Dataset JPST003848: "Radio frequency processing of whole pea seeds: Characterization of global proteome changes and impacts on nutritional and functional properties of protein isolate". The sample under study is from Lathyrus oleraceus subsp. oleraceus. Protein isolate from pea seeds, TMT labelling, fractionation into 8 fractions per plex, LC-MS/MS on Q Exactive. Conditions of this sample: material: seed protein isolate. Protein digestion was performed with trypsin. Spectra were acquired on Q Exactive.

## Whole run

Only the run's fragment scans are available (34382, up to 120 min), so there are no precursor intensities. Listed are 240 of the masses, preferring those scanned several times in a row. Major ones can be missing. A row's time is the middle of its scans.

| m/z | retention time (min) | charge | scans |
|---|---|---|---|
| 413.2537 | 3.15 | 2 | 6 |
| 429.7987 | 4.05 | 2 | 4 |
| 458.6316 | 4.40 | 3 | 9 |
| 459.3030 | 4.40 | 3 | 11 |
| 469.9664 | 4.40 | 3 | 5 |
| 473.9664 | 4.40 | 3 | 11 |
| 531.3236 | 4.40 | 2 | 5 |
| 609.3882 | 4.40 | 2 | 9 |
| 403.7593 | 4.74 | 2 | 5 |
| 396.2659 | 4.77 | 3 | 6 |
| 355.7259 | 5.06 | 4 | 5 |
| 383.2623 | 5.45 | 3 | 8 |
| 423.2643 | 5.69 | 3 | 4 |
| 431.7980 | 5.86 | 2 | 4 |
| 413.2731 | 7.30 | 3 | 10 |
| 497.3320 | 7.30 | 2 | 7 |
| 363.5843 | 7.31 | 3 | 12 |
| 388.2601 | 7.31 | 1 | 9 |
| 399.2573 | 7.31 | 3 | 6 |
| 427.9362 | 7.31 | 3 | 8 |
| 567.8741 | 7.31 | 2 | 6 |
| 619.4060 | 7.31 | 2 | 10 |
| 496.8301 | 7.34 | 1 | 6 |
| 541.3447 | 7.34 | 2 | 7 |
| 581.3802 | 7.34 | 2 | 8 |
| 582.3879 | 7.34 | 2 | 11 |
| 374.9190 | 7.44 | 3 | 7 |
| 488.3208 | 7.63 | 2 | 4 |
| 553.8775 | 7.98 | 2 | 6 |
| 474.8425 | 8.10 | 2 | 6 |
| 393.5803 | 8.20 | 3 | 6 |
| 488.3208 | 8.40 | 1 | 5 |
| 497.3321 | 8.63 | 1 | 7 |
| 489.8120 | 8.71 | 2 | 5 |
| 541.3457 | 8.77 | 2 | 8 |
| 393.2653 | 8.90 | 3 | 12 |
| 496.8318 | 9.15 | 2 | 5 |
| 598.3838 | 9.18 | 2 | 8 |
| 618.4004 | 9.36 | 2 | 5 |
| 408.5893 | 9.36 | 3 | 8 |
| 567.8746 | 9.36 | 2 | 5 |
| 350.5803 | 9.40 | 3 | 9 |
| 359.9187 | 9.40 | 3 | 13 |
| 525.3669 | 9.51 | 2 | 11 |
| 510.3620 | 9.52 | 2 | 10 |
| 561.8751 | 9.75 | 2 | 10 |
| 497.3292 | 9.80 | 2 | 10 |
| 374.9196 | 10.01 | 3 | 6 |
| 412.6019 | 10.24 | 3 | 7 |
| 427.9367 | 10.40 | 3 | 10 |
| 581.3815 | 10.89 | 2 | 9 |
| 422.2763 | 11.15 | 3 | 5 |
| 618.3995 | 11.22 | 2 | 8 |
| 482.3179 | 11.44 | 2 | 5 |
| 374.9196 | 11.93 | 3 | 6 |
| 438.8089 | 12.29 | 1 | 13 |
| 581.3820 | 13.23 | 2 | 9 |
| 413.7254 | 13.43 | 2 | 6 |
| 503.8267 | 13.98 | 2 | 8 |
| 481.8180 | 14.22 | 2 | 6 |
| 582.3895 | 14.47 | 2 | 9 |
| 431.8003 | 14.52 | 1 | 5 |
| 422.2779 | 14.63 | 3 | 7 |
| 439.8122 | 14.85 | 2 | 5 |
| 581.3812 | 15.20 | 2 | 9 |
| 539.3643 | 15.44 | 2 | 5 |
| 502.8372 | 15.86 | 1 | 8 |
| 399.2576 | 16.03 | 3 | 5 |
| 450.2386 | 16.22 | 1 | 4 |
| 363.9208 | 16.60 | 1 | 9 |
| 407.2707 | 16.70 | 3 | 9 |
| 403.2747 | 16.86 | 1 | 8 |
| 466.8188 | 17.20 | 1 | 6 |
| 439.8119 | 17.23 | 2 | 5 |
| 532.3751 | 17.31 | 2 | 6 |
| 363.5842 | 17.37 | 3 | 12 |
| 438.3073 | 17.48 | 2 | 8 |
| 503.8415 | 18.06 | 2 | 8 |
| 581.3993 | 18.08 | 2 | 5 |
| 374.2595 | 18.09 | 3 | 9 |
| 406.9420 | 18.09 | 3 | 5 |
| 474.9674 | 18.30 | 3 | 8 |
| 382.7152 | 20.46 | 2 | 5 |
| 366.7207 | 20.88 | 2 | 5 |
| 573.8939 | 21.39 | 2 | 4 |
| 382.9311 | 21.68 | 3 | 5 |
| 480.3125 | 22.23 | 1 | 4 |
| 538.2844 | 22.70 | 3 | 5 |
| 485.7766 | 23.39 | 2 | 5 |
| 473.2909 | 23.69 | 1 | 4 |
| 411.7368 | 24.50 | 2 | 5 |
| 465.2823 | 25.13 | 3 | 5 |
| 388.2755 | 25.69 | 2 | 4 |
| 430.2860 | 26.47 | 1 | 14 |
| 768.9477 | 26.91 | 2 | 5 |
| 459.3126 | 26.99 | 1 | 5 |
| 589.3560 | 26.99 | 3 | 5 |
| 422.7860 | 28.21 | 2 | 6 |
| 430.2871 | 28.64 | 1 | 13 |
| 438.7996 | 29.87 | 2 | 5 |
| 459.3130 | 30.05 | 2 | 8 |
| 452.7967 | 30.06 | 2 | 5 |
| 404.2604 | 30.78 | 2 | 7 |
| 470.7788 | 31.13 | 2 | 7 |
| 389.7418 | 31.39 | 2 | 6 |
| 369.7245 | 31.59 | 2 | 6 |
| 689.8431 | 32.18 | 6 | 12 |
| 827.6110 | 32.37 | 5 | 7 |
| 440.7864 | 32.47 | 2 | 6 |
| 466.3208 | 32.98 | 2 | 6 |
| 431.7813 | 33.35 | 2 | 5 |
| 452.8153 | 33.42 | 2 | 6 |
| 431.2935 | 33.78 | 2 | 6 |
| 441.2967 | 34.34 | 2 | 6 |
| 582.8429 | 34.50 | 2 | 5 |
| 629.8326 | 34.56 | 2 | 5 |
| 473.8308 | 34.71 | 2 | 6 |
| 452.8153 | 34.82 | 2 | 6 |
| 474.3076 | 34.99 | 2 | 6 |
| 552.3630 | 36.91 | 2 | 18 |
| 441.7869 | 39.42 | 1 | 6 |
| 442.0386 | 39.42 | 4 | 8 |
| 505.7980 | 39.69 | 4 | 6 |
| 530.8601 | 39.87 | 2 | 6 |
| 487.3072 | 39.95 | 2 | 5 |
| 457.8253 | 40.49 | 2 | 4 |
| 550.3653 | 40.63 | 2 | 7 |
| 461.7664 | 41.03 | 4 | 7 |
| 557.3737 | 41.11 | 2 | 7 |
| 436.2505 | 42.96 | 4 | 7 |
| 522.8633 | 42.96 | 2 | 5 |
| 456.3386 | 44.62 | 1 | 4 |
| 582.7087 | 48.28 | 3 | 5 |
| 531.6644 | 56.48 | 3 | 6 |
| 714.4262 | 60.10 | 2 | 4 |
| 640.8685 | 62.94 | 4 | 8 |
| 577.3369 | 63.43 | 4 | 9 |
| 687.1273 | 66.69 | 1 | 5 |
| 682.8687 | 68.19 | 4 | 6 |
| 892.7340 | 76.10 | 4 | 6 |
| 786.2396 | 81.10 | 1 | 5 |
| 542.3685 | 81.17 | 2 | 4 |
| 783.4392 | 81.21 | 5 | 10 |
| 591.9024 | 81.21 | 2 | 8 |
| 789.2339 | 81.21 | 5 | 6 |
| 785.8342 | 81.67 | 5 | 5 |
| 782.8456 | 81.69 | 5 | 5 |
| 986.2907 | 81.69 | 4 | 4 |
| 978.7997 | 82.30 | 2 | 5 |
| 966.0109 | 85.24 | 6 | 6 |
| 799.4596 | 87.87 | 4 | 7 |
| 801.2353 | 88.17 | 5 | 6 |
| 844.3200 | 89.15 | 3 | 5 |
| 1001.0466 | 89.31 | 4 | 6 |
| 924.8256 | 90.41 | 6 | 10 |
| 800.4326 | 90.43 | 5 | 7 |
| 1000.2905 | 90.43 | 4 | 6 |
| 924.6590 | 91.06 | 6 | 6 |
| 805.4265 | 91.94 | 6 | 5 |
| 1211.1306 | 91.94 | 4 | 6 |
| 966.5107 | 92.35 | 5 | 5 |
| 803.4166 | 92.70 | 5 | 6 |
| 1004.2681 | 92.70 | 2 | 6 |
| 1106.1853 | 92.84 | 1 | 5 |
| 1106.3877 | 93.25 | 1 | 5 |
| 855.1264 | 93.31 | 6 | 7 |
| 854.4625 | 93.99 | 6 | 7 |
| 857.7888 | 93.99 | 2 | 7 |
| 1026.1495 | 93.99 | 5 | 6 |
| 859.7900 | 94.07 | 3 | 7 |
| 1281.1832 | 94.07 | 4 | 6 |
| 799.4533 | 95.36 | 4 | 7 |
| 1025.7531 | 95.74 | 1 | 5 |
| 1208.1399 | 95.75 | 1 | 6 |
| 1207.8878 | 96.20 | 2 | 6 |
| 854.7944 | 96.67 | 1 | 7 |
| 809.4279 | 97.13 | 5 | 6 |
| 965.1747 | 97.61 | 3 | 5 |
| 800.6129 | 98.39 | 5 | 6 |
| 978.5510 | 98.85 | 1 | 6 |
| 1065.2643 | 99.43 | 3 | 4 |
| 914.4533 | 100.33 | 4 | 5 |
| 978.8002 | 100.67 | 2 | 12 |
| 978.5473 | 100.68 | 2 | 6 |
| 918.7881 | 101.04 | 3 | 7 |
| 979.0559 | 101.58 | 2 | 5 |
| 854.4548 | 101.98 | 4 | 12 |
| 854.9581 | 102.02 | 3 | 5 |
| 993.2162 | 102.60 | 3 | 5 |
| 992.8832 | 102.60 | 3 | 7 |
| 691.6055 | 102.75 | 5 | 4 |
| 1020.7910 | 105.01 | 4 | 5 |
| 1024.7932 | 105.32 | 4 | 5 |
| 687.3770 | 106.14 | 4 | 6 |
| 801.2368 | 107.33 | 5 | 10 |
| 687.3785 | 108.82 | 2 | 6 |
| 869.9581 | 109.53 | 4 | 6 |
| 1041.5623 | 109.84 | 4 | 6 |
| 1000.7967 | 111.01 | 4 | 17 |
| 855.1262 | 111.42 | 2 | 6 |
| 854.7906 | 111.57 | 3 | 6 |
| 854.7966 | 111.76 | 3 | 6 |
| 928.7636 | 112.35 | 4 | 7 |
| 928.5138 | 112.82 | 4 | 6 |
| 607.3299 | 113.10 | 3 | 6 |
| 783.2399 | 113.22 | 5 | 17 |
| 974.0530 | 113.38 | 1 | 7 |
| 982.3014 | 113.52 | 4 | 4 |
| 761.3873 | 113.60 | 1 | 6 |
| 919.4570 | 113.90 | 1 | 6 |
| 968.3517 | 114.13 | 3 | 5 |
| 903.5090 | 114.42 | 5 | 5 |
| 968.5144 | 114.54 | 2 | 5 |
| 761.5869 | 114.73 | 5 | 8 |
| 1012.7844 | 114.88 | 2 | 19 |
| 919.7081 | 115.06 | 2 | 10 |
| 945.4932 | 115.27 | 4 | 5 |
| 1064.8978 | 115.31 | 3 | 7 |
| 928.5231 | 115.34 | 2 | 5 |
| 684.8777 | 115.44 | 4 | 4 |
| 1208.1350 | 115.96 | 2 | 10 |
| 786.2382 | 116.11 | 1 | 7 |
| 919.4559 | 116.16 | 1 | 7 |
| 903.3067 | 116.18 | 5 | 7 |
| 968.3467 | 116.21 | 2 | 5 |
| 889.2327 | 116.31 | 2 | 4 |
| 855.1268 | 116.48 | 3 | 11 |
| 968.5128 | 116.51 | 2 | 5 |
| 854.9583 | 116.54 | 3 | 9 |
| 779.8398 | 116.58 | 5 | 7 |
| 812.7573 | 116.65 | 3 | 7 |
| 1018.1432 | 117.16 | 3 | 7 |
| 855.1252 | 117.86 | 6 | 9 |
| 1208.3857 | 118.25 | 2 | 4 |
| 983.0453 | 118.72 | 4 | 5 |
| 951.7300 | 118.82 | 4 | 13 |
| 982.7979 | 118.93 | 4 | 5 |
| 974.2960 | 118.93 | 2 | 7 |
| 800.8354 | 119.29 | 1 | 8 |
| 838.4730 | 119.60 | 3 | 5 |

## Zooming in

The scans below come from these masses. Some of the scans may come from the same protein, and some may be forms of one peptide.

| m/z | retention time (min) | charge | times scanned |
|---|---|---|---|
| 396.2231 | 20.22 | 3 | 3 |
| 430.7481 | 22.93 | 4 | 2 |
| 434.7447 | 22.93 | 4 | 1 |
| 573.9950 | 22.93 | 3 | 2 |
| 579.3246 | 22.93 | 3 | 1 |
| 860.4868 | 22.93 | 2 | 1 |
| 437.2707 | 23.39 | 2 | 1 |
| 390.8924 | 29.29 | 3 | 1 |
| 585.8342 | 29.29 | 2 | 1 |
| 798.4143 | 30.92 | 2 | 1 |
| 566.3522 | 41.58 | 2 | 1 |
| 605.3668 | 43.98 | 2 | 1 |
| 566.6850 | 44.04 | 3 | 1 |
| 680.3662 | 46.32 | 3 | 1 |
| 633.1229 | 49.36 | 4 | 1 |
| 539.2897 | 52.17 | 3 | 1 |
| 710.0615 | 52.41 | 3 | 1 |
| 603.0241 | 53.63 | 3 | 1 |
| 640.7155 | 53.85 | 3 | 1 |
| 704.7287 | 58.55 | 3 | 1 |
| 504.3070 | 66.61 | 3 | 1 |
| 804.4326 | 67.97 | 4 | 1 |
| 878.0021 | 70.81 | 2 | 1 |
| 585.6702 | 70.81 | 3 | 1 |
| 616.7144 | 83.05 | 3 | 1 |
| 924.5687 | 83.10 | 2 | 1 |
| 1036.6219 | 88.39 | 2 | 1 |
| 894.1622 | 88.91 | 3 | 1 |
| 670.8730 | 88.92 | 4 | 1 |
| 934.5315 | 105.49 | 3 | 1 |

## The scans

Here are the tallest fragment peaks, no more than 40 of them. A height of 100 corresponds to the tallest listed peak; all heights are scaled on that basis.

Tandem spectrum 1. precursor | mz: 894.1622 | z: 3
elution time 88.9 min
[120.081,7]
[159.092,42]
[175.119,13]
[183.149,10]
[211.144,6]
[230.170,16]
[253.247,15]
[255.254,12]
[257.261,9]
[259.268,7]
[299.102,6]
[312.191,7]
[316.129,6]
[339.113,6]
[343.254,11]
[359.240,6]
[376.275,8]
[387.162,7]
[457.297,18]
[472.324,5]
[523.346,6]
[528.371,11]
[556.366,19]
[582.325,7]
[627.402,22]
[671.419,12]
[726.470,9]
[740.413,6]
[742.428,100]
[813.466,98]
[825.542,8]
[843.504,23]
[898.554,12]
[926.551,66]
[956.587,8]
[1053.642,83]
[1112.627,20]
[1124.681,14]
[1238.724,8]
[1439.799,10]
Explained peaks: 159.092 Imm-W | 175.119 y1 | 183.149 int(PL-CO) | 211.144 int(PL) | 230.170 tag ion | 312.191 int(PLT) | 316.129 int(WE) | 343.254 b1 | 359.240 y3 | 457.297 b2 | 472.324 y4 | 528.371 a3 | 556.366 b3 | 582.325 int(PLTAAQ) | 627.402 b4 | 671.419 y6 | 742.428 b5 | 813.466 b6 | 843.504 y8 | 898.554 a7 | 926.551 b7 | 956.587 y9 | 1053.642 y10 | 1112.627 b8 | 1124.681 y11 | 1238.724 y12 | 1439.799 y15
Likeliest peptide: [TMT6plex]-LNVADAIWEGGSNAPLTAAQILAR 99%

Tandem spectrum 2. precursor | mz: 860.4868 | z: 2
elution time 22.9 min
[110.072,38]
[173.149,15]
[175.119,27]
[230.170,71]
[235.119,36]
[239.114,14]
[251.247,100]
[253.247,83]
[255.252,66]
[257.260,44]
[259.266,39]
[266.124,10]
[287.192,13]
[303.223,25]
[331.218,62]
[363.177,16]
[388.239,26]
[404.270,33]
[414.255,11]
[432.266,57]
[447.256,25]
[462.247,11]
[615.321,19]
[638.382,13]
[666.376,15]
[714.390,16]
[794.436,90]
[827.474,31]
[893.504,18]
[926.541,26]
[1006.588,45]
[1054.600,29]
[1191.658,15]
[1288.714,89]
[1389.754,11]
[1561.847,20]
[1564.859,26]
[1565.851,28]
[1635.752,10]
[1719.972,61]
Explained peaks: 110.072 Imm-H | 175.119 y1 | 230.170 tag ion | 235.119 int(PH) | 239.114 int(HT) | 266.124 int(HQ) | 303.223 a1 | 331.218 b1 | 363.177 int(PHQ) | 404.270 a2 | 414.255 b2-H2O | 432.266 b2 | 447.256 b6++ | 462.247 int(PHQV) | 615.321 y5 | 638.382 a4 | 666.376 b4 | 714.390 y6 | 794.436 b5 | 827.474 y7 | 893.504 b6 | 926.541 y8 | 1006.588 b7 | 1054.600 y9 | 1191.658 y10 | 1288.714 y11 | 1389.754 y12 | 1719.972 precursor
Likeliest peptide: [TMT6plex]-TTPHQVLVHTTTR 99%

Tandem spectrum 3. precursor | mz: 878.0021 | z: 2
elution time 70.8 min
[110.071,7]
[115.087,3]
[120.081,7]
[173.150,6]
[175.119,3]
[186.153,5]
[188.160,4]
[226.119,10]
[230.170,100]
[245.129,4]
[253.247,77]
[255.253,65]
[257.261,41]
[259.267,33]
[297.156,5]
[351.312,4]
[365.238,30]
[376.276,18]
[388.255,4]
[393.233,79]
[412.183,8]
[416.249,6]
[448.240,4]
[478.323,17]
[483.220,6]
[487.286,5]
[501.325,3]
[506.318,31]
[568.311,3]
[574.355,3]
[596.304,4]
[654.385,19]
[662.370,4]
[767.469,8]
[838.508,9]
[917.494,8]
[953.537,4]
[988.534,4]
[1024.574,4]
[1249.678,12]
Explained peaks: 120.081 Imm-F | 230.170 tag ion | 297.156 int(PQA) | 365.238 a1 | 376.276 y1 | 393.233 b1 | 412.183 int(PQAD) | 478.323 a2 | 483.220 int(PQADA) | 506.318 b2 | 568.311 y8-NH3++ | 596.304 int(PQADAI) | 654.385 y3 | 767.469 y4 | 838.508 y5 | 917.494 b6 | 953.537 y6 | 988.534 b7 | 1024.574 y7 | 1249.678 y9
Likeliest peptide: [TMT6plex]-YIPQADAIFMK[TMT6plex] 99%

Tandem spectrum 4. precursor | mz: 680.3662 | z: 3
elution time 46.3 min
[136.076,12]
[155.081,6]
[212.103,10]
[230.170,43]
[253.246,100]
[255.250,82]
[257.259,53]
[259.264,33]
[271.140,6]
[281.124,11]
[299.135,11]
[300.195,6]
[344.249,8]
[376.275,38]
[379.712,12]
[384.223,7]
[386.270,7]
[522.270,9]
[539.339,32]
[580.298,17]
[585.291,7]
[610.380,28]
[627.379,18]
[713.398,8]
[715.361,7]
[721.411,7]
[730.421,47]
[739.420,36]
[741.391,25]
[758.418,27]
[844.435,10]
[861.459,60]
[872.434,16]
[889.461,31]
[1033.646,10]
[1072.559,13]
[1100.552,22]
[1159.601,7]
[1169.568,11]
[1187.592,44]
Explained peaks: 136.076 Imm-Y | 155.081 int(GP) | 212.103 int(PGG) | 230.170 tag ion | 299.135 int(PGGS) | 376.275 y1 | 379.712 b5++ | 386.270 b1 | 522.270 b8++ | 539.339 y2 | 585.291 b10-H2O++ | 610.380 y3 | 627.379 b4 | 715.361 b12++ | 721.411 y4-H2O | 730.421 a5 | 739.420 y4 | 741.391 b5-NH3 | 758.418 b5 | 861.459 a6 | 872.434 b6-NH3 | 889.461 b6 | 1072.559 a9 | 1100.552 b9 | 1169.568 b10-H2O | 1187.592 b10
Likeliest peptide: [TMT6plex]-RGPSMMPGGSIEAYK[TMT6plex] 99%

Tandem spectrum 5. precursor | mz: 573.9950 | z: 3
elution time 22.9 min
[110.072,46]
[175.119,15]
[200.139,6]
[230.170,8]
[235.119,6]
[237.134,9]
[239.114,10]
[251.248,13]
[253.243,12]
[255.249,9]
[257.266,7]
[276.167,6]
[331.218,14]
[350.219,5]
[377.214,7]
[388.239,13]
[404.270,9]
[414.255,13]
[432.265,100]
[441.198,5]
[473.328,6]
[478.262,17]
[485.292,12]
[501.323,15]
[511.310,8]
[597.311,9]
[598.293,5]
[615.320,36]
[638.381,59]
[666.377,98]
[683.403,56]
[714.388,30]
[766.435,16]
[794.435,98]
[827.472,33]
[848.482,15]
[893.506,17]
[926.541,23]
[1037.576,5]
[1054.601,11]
Same neutral mass as scan 2, in a different charge state and at about the same time. The peaks in common include that scan's b5, b6, y1, y5, y6, y7, y8 and y9.
Explained peaks: 110.072 Imm-H | 175.119 y1 | 230.170 tag ion | 235.119 int(PH) | 237.134 int(VH) | 239.114 int(HT) | 276.167 y2 | 331.218 b1 | 350.219 int(LVH) | 377.214 y3 | 404.270 a2 | 414.255 b2-H2O | 432.265 b2 | 478.262 y4 | 501.323 a3 | 511.310 b3-H2O | 597.311 y5-H2O | 598.293 y5-NH3 | 615.320 y5 | 638.381 a4 | 666.377 b4 | 714.388 y6 | 766.435 a5 | 794.435 b5 | 827.472 y7 | 893.506 b6 | 926.541 y8 | 1037.576 y9-NH3 | 1054.601 y9
Likeliest peptide: [TMT6plex]-TTPHQVLVHTTTR 99%

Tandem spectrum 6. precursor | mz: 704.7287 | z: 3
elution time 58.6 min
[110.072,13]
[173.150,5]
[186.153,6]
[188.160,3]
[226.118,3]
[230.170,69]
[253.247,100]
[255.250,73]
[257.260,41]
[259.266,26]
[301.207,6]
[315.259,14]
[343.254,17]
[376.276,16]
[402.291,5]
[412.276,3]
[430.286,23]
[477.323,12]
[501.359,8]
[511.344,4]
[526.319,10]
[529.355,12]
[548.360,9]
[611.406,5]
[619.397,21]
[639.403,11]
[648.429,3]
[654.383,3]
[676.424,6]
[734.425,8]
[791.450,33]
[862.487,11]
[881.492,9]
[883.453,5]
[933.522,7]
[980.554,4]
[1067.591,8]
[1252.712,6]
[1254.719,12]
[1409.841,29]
Explained peaks: 110.072 Imm-H | 230.170 tag ion | 301.207 b1 | 376.276 y1 | 526.319 b3 | 611.406 a4 | 639.403 b4 | 654.383 y3 | 883.453 y6
Likeliest peptide: [TMT6plex]-APQIPGVTHVGGDMFK[TMT6plex] 90%
Another precursor seems to contribute: [TMT6plex]-LSVFDAATK[TMT6plex] [z=2] - 430.286 b2 | 477.323 y2 | 529.355 b3 | 548.360 y3 | 619.397 y4 | 676.424 b4 | 734.425 y5 | 791.450 b5 | 862.487 b6 | 881.492 y6 | 933.522 b7 | 980.554 y7 | 1067.591 y8

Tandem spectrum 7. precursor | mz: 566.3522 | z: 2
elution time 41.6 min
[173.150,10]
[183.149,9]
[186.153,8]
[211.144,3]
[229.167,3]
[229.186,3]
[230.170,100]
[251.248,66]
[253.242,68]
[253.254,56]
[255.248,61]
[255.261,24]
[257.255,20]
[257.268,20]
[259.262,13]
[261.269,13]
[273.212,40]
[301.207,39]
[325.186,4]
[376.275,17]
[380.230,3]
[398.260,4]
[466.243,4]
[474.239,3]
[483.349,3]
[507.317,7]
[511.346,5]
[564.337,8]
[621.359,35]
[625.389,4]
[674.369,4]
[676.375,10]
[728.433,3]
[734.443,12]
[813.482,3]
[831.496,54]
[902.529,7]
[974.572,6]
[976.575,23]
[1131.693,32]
Explained peaks: 230.170 tag ion | 273.212 a1 | 301.207 b1 | 325.186 int(PLGG) | 376.275 y1 | 398.260 b2 | 483.349 a3 | 507.317 y2 | 511.346 b3 | 564.337 y3 | 621.359 y4 | 625.389 b5 | 734.443 y5 | 831.496 y6 | 1131.693 precursor
Likeliest peptide: [TMT6plex]-APLGGMK[TMT6plex] 99%

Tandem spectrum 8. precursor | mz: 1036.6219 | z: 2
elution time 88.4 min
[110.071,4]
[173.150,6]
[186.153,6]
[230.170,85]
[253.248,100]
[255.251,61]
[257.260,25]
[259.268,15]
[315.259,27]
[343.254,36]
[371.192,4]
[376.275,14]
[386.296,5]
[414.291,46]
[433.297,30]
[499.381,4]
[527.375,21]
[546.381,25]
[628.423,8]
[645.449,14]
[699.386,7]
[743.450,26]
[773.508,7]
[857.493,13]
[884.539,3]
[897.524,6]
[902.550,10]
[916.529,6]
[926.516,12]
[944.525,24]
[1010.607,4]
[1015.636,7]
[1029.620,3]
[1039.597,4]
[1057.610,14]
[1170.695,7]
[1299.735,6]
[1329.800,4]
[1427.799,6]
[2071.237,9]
Explained peaks: 230.170 tag ion | 315.259 a1 | 343.254 b1 | 371.192 int(IEQ) | 376.275 y1 | 386.296 a2 | 414.291 b2 | 433.297 y2 | 499.381 a3 | 527.375 b3 | 546.381 y3 | 628.423 b4 | 645.449 y4 | 743.450 b5 | 773.508 y5 | 857.493 b6 | 884.539 y6-H2O | 902.550 y6 | 916.529 a7 | 926.516 b7-H2O | 944.525 b7 | 1015.636 y7 | 1029.620 a8 | 1039.597 b8-H2O | 1057.610 b8 | 1170.695 b9 | 1299.735 b10 | 1329.800 y10 | 1427.799 b11
Likeliest peptide: [TMT6plex]-IALTDNSIIEQVLGK[TMT6plex] 99%

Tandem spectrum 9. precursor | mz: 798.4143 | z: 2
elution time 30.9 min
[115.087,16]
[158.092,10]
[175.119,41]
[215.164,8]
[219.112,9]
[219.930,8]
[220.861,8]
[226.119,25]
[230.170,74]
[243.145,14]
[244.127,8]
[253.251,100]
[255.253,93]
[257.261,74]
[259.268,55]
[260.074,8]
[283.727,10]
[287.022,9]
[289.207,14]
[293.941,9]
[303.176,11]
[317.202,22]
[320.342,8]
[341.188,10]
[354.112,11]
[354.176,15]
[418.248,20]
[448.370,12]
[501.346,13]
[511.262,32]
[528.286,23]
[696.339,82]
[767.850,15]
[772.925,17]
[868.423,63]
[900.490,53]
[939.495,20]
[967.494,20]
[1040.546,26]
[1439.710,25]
Explained peaks: 158.092 y1-NH3 | 175.119 y1 | 230.170 tag ion | 289.207 a1 | 303.176 y2 | 317.202 b1 | 354.176 int(PQQ) | 418.248 b2 | 511.262 y4-NH3 | 528.286 y4 | 696.339 b4 | 868.423 b6 | 900.490 y8 | 939.495 a7 | 967.494 b7
Likeliest peptide: [TMT6plex]-STYDTAVTPQQR 99%

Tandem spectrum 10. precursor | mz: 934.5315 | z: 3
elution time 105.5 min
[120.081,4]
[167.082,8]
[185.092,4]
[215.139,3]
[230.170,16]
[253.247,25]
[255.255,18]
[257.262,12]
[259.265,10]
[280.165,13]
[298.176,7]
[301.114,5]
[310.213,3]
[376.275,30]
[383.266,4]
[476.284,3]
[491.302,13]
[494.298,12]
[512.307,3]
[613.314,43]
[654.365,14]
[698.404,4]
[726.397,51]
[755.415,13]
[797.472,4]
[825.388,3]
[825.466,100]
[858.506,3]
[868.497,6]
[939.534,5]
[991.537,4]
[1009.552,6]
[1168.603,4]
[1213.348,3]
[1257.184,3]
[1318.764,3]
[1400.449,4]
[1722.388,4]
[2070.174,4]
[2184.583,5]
Explained peaks: 167.082 int(PS-H2O) | 185.092 int(PS) | 215.139 int(LT) | 230.170 tag ion | 280.165 int(PSL-H2O) | 298.176 int(PSL) | 301.114 int(NDA) | 310.213 int(IVP) | 376.275 y1 | 491.302 y2 | 512.307 int(PSLLT) | 613.314 b4 | 654.365 y3 | 698.404 a5 | 726.397 b5 | 755.415 y4 | 797.472 a6 | 825.466 b6 | 868.497 y5 | 939.534 y6 | 991.537 b8-H2O | 1009.552 b8 | 1168.603 y8 | 1318.764 b11-H2O
Likeliest peptide: [TMT6plex]-GNPDIVPSLLTLAINDALTYDK[TMT6plex] 99%

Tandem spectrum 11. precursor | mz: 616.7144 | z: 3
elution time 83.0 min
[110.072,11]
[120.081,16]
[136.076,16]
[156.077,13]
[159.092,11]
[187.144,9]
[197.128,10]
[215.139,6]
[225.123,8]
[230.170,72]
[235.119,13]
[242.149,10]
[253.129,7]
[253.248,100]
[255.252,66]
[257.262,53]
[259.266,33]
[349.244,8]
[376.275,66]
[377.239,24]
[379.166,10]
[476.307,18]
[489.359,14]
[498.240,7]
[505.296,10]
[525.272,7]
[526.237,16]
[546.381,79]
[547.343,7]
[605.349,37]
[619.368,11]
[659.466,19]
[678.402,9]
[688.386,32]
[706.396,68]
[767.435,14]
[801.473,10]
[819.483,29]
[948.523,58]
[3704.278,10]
Explained peaks: 120.081 Imm-F | 187.144 int(TI-CO) | 197.128 int(TI-H2O) | 215.139 int(TI) | 230.170 tag ion | 242.149 int(LQ) | 349.244 a1 | 376.275 y1 | 377.239 b1 | 476.307 b2 | 489.359 y2 | 546.381 y3 | 605.349 b3 | 659.466 y4 | 678.402 y10-NH3++ | 688.386 b4-H2O | 706.396 b4 | 801.473 b5-H2O | 819.483 b5 | 948.523 b6
Likeliest peptide: [TMT6plex]-FVETIELQIGLK[TMT6plex] 99%

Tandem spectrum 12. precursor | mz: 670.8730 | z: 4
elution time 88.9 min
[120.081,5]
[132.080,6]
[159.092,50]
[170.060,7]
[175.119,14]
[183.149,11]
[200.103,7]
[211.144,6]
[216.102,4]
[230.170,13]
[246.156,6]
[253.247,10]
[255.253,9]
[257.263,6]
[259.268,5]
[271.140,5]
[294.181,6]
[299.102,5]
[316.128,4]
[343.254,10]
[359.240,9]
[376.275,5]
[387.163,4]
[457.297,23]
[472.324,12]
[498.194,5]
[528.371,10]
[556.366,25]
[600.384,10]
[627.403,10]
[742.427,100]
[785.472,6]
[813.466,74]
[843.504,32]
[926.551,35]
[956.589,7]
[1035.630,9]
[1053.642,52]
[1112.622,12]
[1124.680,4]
The same neutral mass as scan 1, in a different charge state and at about the same time. Recurring here: scan 1's b8, y1, y3, y4, y8, y9, y10 and y11.
Explained peaks: 159.092 Imm-W | 175.119 y1 | 183.149 int(PL-CO) | 200.103 int(AQ) | 211.144 int(PL) | 230.170 tag ion | 246.156 y2 | 271.140 int(AAQ) | 316.128 int(WE) | 343.254 b1 | 359.240 y3 | 457.297 b2 | 472.324 y4 | 528.371 a3 | 556.366 b3 | 600.384 y5 | 627.403 b4 | 742.427 b5 | 785.472 a6 | 813.466 b6 | 843.504 y8 | 926.551 b7 | 956.589 y9 | 1035.630 y10-H2O | 1053.642 y10 | 1112.622 b8 | 1124.680 y11
Likeliest peptide: [TMT6plex]-LNVADAIWEGGSNAPLTAAQILAR 99%

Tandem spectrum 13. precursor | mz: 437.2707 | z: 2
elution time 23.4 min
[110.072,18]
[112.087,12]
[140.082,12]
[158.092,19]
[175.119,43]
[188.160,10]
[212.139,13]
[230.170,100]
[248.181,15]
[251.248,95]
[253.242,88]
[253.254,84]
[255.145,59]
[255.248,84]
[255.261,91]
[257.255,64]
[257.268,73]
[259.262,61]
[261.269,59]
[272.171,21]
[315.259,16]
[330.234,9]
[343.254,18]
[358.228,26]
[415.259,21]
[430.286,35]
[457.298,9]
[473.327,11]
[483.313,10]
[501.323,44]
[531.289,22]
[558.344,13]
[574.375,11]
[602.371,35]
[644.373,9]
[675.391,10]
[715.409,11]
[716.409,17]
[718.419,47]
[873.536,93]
Explained peaks: no ion series assigned
Likeliest peptide: no reliable match

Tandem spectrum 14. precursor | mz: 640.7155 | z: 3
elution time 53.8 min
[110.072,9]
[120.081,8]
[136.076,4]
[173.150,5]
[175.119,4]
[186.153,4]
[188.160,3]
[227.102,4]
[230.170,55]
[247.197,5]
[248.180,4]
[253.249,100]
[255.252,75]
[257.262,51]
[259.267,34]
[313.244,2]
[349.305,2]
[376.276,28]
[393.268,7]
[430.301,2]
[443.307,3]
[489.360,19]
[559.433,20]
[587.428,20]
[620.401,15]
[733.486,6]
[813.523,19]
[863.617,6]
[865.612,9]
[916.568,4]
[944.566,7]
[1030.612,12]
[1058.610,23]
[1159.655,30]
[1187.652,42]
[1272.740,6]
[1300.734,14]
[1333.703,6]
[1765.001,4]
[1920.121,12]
Explained peaks: 230.170 tag ion | 376.276 y1 | 489.360 y2 | 559.433 a1 | 587.428 b1 | 620.401 y3 | 733.486 y4 | 813.523 b3 | 916.568 a4 | 944.566 b4 | 1030.612 a5 | 1058.610 b5 | 1159.655 a6 | 1187.652 b6 | 1272.740 a7 | 1300.734 b7 | 1333.703 y9 | 1920.121 precursor
Likeliest peptide: [TMT6plex]-K[TMT6plex]PEMNELMLK[TMT6plex] 99%

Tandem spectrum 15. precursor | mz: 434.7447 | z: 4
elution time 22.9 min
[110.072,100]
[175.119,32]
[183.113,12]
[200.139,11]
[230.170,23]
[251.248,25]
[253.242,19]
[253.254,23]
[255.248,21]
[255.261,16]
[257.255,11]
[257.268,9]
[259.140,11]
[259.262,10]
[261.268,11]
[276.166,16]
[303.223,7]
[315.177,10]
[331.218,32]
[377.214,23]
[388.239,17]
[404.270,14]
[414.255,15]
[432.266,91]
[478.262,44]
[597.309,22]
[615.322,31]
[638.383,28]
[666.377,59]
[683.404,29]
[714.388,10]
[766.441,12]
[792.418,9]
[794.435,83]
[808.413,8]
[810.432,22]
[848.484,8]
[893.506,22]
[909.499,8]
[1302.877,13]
Explained peaks: no ion series assigned
Likeliest peptide: unassigned

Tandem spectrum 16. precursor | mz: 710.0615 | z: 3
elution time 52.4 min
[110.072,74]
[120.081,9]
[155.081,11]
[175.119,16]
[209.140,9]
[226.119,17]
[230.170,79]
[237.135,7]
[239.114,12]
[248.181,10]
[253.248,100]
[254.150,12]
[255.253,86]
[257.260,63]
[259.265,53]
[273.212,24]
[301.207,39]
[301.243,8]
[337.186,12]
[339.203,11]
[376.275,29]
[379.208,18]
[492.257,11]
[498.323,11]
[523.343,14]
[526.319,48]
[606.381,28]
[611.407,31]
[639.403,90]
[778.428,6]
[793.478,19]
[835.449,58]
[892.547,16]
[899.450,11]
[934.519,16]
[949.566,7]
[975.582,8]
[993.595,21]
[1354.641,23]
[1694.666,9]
Compared with scan 6, the neutral mass is about 16.00 Da heavier. Shared peaks include that scan's b1, b3, b4 and y1. Moved by the same mass: that scan's y6 to 899.450.
Explained peaks: 110.072 Imm-H | 120.081 Imm-F | 230.170 tag ion | 254.150 int(PGV) | 273.212 a1 | 301.207 b1 | 339.203 int(PQI) | 376.275 y1 | 492.257 int(PGVTH) | 498.323 a3 | 523.343 y2 | 526.319 b3 | 606.381 y3-CH4SO | 611.407 a4 | 639.403 b4 | 778.428 y5-CH4SO | 793.478 b6 | 835.449 y6-CH4SO | 892.547 b7 | 899.450 y6 | 934.519 y7-CH4SO | 975.582 b8-H2O | 993.595 b8
Likeliest peptide: [TMT6plex]-APQIPGVTHVGGDM[Oxidation]FK[TMT6plex] 99%

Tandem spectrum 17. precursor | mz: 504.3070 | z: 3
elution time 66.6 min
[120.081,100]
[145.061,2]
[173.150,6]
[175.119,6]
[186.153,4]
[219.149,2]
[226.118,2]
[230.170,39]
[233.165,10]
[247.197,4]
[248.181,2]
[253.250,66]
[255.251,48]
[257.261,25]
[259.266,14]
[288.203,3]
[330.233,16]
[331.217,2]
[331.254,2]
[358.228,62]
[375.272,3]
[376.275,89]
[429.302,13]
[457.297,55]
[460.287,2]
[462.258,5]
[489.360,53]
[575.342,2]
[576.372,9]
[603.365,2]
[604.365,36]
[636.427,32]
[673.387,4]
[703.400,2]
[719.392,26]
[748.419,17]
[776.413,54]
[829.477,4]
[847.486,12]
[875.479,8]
Explained peaks: 120.081 Imm-F | 230.170 tag ion | 330.233 a1 | 358.228 b1 | 376.275 y1 | 429.302 a2 | 457.297 b2 | 489.360 y2 | 576.372 a3 | 604.365 b3 | 636.427 y3 | 719.392 b4 | 748.419 a5 | 776.413 b5 | 847.486 a6 | 875.479 b6
Likeliest peptide: [TMT6plex]-QVFN[Deamidated]GVFLK[TMT6plex] 99%

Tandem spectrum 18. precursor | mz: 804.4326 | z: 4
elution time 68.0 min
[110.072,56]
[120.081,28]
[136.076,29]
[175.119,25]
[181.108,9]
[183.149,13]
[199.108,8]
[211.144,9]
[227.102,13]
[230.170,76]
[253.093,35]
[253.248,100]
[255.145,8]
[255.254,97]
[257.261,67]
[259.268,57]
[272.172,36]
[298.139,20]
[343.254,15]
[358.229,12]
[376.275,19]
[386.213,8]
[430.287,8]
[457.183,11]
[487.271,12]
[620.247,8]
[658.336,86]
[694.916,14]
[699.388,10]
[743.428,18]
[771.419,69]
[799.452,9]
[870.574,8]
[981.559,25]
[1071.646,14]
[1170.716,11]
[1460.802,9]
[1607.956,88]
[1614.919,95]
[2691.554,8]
Explained peaks: 110.072 Imm-H | 120.081 Imm-F | 136.076 Imm-Y | 175.119 y1 | 183.149 int(LP-CO) | 199.108 int(PE-CO) | 211.144 int(LP) | 227.102 int(PE) | 230.170 tag ion | 253.093 int(HD) | 255.145 y2-NH3 | 272.172 y2 | 298.139 int(PEA) | 358.229 b1 | 457.183 int(GFHD) | 487.271 b2 | 658.336 b4 | 694.916 y10++ | 743.428 a5 | 771.419 b5 | 799.452 y12-NH3++ | 870.574 y5 | 981.559 b7 | 1071.646 y7 | 1170.716 y8 | 1614.919 y12
Likeliest peptide: [TMT6plex]-QEGNLPLYGFHDPEAFVNSIQK[TMT6plex]PR 99%

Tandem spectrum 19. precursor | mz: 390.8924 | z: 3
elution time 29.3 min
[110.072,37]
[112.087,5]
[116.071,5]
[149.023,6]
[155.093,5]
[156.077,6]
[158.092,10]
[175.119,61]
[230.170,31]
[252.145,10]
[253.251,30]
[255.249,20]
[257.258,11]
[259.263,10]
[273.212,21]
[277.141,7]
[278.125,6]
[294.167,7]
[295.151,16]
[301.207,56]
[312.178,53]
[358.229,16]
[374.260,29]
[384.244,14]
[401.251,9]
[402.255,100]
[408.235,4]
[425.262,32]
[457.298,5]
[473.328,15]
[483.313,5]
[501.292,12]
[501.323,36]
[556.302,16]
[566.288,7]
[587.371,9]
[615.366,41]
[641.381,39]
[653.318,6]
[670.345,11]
Explained peaks: 110.072 Imm-H | 112.087 Imm-R-NH3 | 158.092 y1-NH3 | 175.119 y1 | 230.170 tag ion | 273.212 a1 | 294.167 y2-H2O | 295.151 y2-NH3 | 301.207 b1 | 312.178 y2 | 374.260 a2 | 384.244 b2-H2O | 402.255 b2 | 408.235 y3-NH3 | 425.262 y3 | 473.328 a3 | 483.313 b3-H2O | 501.323 b3 | 556.302 y4 | 587.371 a4 | 615.366 b4 | 653.318 y5-NH3 | 670.345 y5
Likeliest peptide: [TMT6plex]-ATVNMLHR 99%

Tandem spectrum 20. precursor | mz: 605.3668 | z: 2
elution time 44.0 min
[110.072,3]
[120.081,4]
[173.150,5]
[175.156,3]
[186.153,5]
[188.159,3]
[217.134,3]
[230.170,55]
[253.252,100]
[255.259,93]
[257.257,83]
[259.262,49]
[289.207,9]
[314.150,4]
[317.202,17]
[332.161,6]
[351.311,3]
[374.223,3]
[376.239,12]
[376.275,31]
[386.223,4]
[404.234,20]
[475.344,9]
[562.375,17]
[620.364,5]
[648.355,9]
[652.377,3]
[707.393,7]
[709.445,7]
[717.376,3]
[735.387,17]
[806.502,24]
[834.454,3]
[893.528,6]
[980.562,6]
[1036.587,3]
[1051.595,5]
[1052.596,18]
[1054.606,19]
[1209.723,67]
Explained peaks: 120.081 Imm-F | 230.170 tag ion | 289.207 a1 | 314.150 int(SPF-H2O) | 317.202 b1 | 332.161 int(SPF) | 376.239 a2 | 376.275 y1 | 386.223 b2-H2O | 404.234 b2 | 475.344 y2 | 562.375 y3 | 620.364 a4 | 648.355 b4 | 707.393 a5 | 709.445 y4 | 717.376 b5-H2O | 735.387 b5 | 806.502 y5 | 834.454 b6 | 893.528 y6 | 1209.723 precursor
Likeliest peptide: [TMT6plex]-SSPFSVK[TMT6plex] 99%

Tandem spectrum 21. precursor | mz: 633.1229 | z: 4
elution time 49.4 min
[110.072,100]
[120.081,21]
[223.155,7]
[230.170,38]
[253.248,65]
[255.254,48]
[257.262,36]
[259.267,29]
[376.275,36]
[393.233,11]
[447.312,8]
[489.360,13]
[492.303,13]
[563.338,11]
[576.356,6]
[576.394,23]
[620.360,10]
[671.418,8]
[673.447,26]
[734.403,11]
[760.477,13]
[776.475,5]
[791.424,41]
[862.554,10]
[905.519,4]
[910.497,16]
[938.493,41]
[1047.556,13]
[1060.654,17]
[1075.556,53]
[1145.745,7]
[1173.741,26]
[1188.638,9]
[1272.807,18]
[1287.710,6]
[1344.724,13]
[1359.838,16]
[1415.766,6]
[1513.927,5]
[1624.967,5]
Explained peaks: 110.072 Imm-H | 120.081 Imm-F | 230.170 tag ion | 376.275 y1 | 447.312 y2 | 576.356 y3 | 776.475 y5 | 862.554 b4 | 905.519 y6 | 1060.654 b6 | 1145.745 a7 | 1173.741 b7 | 1272.807 b8 | 1359.838 b9 | 1624.967 b11
Likeliest peptide: [TMT6plex]-AGK[TMT6plex]FPTLVSHQESLEAK[TMT6plex] 99%
Another precursor seems to contribute: [TMT6plex]-YVAGNGFHIVGAHTDSPSLK[TMT6plex] [z=4] - 489.360 y2 | 492.303 b2 | 563.338 b3 | 576.394 y3 | 620.360 b4 | 673.447 y4 | 734.403 b5 | 760.477 y5 | 791.424 b6 | 938.493 b7 | 1075.556 b8 | 1188.638 b9 | 1287.710 b10 | 1344.724 b11 | 1415.766 b12

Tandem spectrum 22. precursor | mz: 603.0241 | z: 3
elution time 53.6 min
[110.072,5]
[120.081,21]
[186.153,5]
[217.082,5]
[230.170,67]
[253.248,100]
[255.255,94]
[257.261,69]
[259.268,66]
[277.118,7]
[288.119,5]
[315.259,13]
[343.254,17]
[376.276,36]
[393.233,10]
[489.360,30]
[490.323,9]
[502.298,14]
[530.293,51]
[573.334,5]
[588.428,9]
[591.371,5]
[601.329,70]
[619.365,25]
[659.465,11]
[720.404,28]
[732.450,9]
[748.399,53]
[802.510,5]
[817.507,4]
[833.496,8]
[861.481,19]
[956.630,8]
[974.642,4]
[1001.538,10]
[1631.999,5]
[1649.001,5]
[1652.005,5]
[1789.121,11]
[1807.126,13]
Explained peaks: 110.072 Imm-H | 120.081 Imm-F | 230.170 tag ion | 288.119 int(ASE) | 376.276 y1 | 393.233 b1 | 489.360 y2 | 502.298 a2 | 530.293 b2 | 573.334 a3 | 588.428 y3 | 601.329 b3 | 659.465 y4 | 720.404 a4 | 748.399 b4 | 861.481 b5 | 1001.538 b7-H2O
Likeliest peptide: [TMT6plex]-YHAFLASEAVIK[TMT6plex] 99%

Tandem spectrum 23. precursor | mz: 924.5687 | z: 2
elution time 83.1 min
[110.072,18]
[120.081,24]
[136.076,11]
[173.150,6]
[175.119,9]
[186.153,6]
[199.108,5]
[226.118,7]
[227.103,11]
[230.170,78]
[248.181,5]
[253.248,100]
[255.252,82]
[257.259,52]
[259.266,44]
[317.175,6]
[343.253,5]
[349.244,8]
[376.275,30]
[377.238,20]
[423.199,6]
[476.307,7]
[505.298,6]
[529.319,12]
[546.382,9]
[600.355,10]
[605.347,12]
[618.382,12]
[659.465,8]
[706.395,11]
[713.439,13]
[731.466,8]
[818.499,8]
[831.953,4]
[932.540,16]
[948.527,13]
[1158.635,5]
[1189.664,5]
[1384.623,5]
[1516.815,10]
Same neutral mass as scan 11, in a different charge state and at about the same time. Recurring here: that scan's b1, b2, b3, b4, b6, y1, y3 and y4.
Explained peaks: 120.081 Imm-F | 230.170 tag ion | 349.244 a1 | 376.275 y1 | 377.238 b1 | 476.307 b2 | 546.382 y3 | 605.347 b3 | 659.465 y4 | 706.395 b4 | 948.527 b6 | 1189.664 b8
Likeliest peptide: [TMT6plex]-FVETIELQIGLK[TMT6plex] 99%

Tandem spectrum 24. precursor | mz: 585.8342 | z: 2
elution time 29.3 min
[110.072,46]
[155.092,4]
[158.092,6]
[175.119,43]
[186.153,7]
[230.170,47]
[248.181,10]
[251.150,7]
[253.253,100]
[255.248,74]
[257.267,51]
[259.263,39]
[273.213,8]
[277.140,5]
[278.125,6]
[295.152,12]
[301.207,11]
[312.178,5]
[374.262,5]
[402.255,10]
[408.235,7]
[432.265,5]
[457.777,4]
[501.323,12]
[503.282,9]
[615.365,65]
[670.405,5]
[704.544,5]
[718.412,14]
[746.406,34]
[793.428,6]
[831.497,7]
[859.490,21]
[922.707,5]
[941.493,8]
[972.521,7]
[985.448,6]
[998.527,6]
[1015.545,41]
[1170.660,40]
Same neutral mass as scan 19, in a different charge state and at about the same time. Recurring here: scan 19's b1, b2, b3, b4, y1 and y2.
Explained peaks: 110.072 Imm-H | 158.092 y1-NH3 | 175.119 y1 | 230.170 tag ion | 273.213 a1 | 295.152 y2-NH3 | 301.207 b1 | 312.178 y2 | 374.262 a2 | 402.255 b2 | 408.235 y3-NH3 | 501.323 b3 | 615.365 b4 | 718.412 a5 | 746.406 b5 | 831.497 a6 | 859.490 b6 | 1170.660 precursor
Likeliest peptide: [TMT6plex]-ATVNMLHR 99%

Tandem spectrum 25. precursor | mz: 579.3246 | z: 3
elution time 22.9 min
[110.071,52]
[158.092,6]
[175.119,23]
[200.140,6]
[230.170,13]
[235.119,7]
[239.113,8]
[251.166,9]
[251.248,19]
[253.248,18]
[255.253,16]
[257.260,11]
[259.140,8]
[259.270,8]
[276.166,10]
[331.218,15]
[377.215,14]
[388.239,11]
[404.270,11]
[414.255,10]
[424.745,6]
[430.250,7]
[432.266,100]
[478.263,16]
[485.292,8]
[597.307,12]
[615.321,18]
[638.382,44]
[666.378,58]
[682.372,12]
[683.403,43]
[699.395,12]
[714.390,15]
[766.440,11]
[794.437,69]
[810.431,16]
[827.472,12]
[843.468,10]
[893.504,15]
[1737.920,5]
Explained peaks: 110.071 Imm-H | 158.092 y1-NH3 | 175.119 y1 | 230.170 tag ion | 239.113 int(HT) | 259.140 y2-NH3 | 276.166 y2 | 331.218 b1 | 377.215 y3 | 404.270 a2 | 414.255 b2-H2O | 432.266 b2 | 478.263 y4 | 597.307 y5-H2O | 615.321 y5 | 682.372 b4 | 714.390 y6 | 810.431 b5 | 827.472 y7
Likeliest peptide: [TMT6plex]-TTPH[Oxidation]QVLVHTTTR 20% / [TMT6plex]-TTP[Oxidation]HQVLVHTTTR 15% / another sequence or form 65%
The fragments leave the site open.

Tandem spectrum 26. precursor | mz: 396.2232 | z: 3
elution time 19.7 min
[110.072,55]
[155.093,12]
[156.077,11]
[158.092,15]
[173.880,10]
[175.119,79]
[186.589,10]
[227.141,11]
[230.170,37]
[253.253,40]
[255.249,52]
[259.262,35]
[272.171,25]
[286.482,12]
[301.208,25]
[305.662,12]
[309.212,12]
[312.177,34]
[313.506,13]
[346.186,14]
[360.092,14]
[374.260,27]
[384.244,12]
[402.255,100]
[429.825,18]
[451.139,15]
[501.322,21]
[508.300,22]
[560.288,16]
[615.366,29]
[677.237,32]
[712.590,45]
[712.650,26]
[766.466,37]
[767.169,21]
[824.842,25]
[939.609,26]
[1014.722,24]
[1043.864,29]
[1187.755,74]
Relative to scan 19, the neutral mass is about 15.99 Da heavier. Recurring here: that scan's b1, b2, b3, b4, y1 and y2.
Explained peaks: 110.072 Imm-H | 158.092 y1-NH3 | 175.119 y1 | 230.170 tag ion | 301.208 b1 | 312.177 y2 | 374.260 a2 | 384.244 b2-H2O | 402.255 b2 | 501.322 b3 | 508.300 y4-CH4SO | 615.366 b4
Likeliest peptide: [TMT6plex]-ATVNM[Oxidation]LHR 99%

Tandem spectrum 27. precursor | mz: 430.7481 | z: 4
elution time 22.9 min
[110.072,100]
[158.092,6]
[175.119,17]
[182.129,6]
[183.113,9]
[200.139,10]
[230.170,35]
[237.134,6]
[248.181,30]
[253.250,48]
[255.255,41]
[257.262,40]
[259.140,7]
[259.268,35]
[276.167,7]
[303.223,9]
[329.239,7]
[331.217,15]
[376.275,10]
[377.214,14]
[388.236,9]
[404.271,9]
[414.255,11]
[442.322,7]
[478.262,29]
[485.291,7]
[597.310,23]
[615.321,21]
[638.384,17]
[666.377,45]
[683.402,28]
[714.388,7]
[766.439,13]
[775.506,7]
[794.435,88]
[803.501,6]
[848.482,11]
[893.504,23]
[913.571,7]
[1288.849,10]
Same neutral mass as scan 5, at another charge and at about the same time. Shared peaks include scan 5's b5, b6, y1, y2, y3, y4, y5 and y6.
Explained peaks: 110.072 Imm-H | 158.092 y1-NH3 | 175.119 y1 | 230.170 tag ion | 237.134 int(VH) | 259.140 y2-NH3 | 276.167 y2 | 303.223 a1 | 331.217 b1 | 377.214 y3 | 404.271 a2 | 414.255 b2-H2O | 478.262 y4 | 597.310 y5-H2O | 615.321 y5 | 638.384 a4 | 666.377 b4 | 714.388 y6 | 766.439 a5 | 794.435 b5 | 893.504 b6
Likeliest peptide: [TMT6plex]-TTPHQVLVHTTTR 99%

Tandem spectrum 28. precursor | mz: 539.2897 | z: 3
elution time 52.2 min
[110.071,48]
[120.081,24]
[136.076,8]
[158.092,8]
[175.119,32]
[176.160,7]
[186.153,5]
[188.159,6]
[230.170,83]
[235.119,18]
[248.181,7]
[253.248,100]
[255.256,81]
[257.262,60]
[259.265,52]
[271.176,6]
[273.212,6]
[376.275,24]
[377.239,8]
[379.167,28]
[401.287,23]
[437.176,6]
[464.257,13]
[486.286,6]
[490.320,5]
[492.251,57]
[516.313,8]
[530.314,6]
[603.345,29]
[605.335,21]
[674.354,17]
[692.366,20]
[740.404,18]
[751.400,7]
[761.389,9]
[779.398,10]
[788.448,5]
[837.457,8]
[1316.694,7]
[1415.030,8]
Explained peaks: 110.071 Imm-H | 158.092 y1-NH3 | 175.119 y1 | 230.170 tag ion | 271.176 y2-NH3 | 379.167 b1 | 401.287 y3 | 437.176 int(PHSD) | 464.257 a2 | 492.251 b2 | 516.313 y4 | 603.345 y5 | 605.335 b3 | 674.354 b4-H2O | 692.366 b4 | 740.404 y6 | 751.400 a5 | 761.389 b5-H2O | 779.398 b5 | 837.457 y7
Likeliest peptide: [+229.1629]-C[+45.9877]LISSPHSDLIR 90%

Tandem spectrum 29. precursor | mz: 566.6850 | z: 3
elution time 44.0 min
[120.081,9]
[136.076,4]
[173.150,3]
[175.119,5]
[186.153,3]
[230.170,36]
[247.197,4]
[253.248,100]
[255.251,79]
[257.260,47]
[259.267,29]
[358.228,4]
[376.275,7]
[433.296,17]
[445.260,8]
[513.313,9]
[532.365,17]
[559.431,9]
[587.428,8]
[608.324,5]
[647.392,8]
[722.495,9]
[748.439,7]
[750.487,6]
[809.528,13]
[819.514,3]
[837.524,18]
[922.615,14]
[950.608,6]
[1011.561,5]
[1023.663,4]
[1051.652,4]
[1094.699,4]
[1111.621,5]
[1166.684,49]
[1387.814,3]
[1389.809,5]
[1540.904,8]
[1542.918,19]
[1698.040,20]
Explained peaks: 136.076 Imm-Y | 230.170 tag ion | 376.275 y1 | 433.296 y2 | 532.365 y3 | 559.431 a1 | 587.428 b1 | 647.392 y4 | 722.495 a2 | 748.439 y5 | 750.487 b2 | 809.528 a3 | 819.514 b3-H2O | 837.524 b3 | 922.615 a4 | 950.608 b4 | 1023.663 a5 | 1051.652 b5 | 1111.621 y8 | 1166.684 b6 | 1698.040 precursor
Likeliest peptide: [TMT6plex]-K[TMT6plex]YSLTDVGK[TMT6plex] 99%

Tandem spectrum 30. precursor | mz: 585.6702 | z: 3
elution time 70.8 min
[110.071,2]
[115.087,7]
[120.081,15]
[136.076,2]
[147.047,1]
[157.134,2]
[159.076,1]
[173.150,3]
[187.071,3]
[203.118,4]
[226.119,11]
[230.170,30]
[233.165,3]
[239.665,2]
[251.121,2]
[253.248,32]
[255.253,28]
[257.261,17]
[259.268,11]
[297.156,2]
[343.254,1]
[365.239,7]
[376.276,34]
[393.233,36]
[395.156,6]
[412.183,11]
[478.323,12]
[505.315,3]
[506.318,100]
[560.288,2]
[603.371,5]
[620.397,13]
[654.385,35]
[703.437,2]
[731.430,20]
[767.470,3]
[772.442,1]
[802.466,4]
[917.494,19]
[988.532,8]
Same neutral mass as scan 3, in a different charge state and at about the same time. The peaks in common include scan 3's b1, b2, b6, b7, y1, y3 and y4.
Explained peaks: 120.081 Imm-F | 136.076 Imm-Y | 159.076 int(AD-CO) | 187.071 int(AD) | 226.119 int(PQ) | 230.170 tag ion | 297.156 int(PQA) | 365.239 a1 | 376.276 y1 | 393.233 b1 | 412.183 int(PQAD) | 478.323 a2 | 506.318 b2 | 603.371 b3 | 654.385 y3 | 703.437 a4 | 731.430 b4 | 767.470 y4 | 802.466 b5 | 917.494 b6 | 988.532 b7
Likeliest peptide: [TMT6plex]-YIPQADAIFMK[TMT6plex] 99%

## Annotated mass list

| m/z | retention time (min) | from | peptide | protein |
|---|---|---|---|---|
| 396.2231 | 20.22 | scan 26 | [TMT6plex]-ATVNM[Oxidation]LHR | 60S ribosomal protein L7-4 (A0A9D5GYW1) |
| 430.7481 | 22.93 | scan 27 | [TMT6plex]-TTPHQVLVHTTTR | Oleosin (A0A9D4Y0S6) |
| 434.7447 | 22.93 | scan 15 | unknown | - |
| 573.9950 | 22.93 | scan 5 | [TMT6plex]-TTPHQVLVHTTTR | Oleosin (A0A9D4Y0S6) |
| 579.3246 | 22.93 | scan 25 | [TMT6plex]-TTPH[Oxidation]QVLVHTTTR (only a guess) | Oleosin (A0A9D4Y0S6), if the peptide is right |
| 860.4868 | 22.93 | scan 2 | [TMT6plex]-TTPHQVLVHTTTR | Oleosin (A0A9D4Y0S6) |
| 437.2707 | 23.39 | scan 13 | unknown | - |
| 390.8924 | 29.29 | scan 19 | [TMT6plex]-ATVNMLHR | 60S ribosomal protein L7-4 (A0A9D5GYW1) |
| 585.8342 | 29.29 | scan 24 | [TMT6plex]-ATVNMLHR | 60S ribosomal protein L7-4 (A0A9D5GYW1) |
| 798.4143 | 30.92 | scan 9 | [TMT6plex]-STYDTAVTPQQR | Oleosin (A0A9D4Y0S6) |
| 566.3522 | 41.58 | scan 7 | [TMT6plex]-APLGGMK[TMT6plex] | 60S ribosomal protein L7-4 (A0A9D5GYW1) |
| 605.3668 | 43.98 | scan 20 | [TMT6plex]-SSPFSVK[TMT6plex] | Pyridoxal 5'-phosphate synthase subunit PDX1.3 (A0A9D5BPZ4) |
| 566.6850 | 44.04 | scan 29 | [TMT6plex]-K[TMT6plex]YSLTDVGK[TMT6plex] | Caffeic acid 3-O-methyltransferase (A0A9D4YJV1) |
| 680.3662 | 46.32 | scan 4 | [TMT6plex]-RGPSMMPGGSIEAYK[TMT6plex] | 6-phosphogluconate dehydrogenase, decarboxylating (A0A9D4Y793) |
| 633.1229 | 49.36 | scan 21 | [TMT6plex]-AGK[TMT6plex]FPTLVSHQESLEAK[TMT6plex] | Ribosomal protein (A0A9D5AKQ6) |
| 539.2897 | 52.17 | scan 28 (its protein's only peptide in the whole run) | [+229.1629]-C[+45.9877]LISSPHSDLIR | Hcy-binding domain-containing protein (A0A9D5B1B8) (rests on one peptide) |
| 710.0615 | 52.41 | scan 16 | [TMT6plex]-APQIPGVTHVGGDM[Oxidation]FK[TMT6plex] | Caffeic acid 3-O-methyltransferase (A0A9D4YJV1) |
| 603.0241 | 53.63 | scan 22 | [TMT6plex]-YHAFLASEAVIK[TMT6plex] | a variant or close relative of Ribosomal protein (A0A9D5AKQ6) |
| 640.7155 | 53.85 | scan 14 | [TMT6plex]-K[TMT6plex]PEMNELMLK[TMT6plex] | Caffeic acid 3-O-methyltransferase (A0A9D4YJV1) |
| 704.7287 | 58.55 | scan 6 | [TMT6plex]-APQIPGVTHVGGDMFK[TMT6plex] | Caffeic acid 3-O-methyltransferase (A0A9D4YJV1) |
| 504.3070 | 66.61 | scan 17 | [TMT6plex]-QVFN[Deamidated]GVFLK[TMT6plex] | 60S ribosomal protein L7-4 (A0A9D5GYW1) |
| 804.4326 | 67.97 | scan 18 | [TMT6plex]-QEGNLPLYGFHDPEAFVNSIQK[TMT6plex]PR | 6-phosphogluconate dehydrogenase, decarboxylating (A0A9D4Y793) |
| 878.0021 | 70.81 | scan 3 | [TMT6plex]-YIPQADAIFMK[TMT6plex] | Caffeic acid 3-O-methyltransferase (A0A9D4YJV1) |
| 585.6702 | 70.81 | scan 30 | [TMT6plex]-YIPQADAIFMK[TMT6plex] | Caffeic acid 3-O-methyltransferase (A0A9D4YJV1) |
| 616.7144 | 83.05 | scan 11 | [TMT6plex]-FVETIELQIGLK[TMT6plex] | Ribosomal protein (A0A9D5AKQ6) |
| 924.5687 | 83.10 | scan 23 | [TMT6plex]-FVETIELQIGLK[TMT6plex] | Ribosomal protein (A0A9D5AKQ6) |
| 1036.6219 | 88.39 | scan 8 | [TMT6plex]-IALTDNSIIEQVLGK[TMT6plex] | 60S ribosomal protein L7-4 (A0A9D5GYW1) |
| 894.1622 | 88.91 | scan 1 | [TMT6plex]-LNVADAIWEGGSNAPLTAAQILAR | Caffeic acid 3-O-methyltransferase (A0A9D4YJV1) |
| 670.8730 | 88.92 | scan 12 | [TMT6plex]-LNVADAIWEGGSNAPLTAAQILAR | Caffeic acid 3-O-methyltransferase (A0A9D4YJV1) |
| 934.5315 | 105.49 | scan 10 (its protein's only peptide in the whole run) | [TMT6plex]-GNPDIVPSLLTLAINDALTYDK[TMT6plex] | Thylakoid lumenal 29 kDa protein (A0A9D4YA34) (rests on one peptide) |

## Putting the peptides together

- Scans 1, 3, 6, 12, 14, 16, 29 and 30: 5 peptides of Caffeic acid 3-O-methyltransferase (KIW84_010055, A0A9D4YJV1). These scans cover residues 34-57, 92-100, 157-166 and 228-254 of its 353 residues.
- Scans 2, 5, 9 and 27: 2 peptides of Oleosin (KIW84_035287, A0A9D4Y0S6). These scans cover residues 5-29 of its 201 residues. Scan 25 may belong here too.
- Scans 4 and 18: 2 peptides of 6-phosphogluconate dehydrogenase, decarboxylating (KIW84_035858, A0A9D4Y793). These scans cover residues 50-73 and 141-155 of its 486 residues.
- Scans 7, 8, 17, 19, 24 and 26: 4 peptides of 60S ribosomal protein L7-4 (KIW84_013959, A0A9D5GYW1). These scans cover residues 112-120, 124-131, 163-177 and 211-217 of its 244 residues.
- Scans 11, 21, 22 and 23: 3 peptides of Ribosomal protein (KIW84_057210, A0A9D5AKQ6) or of its close relatives.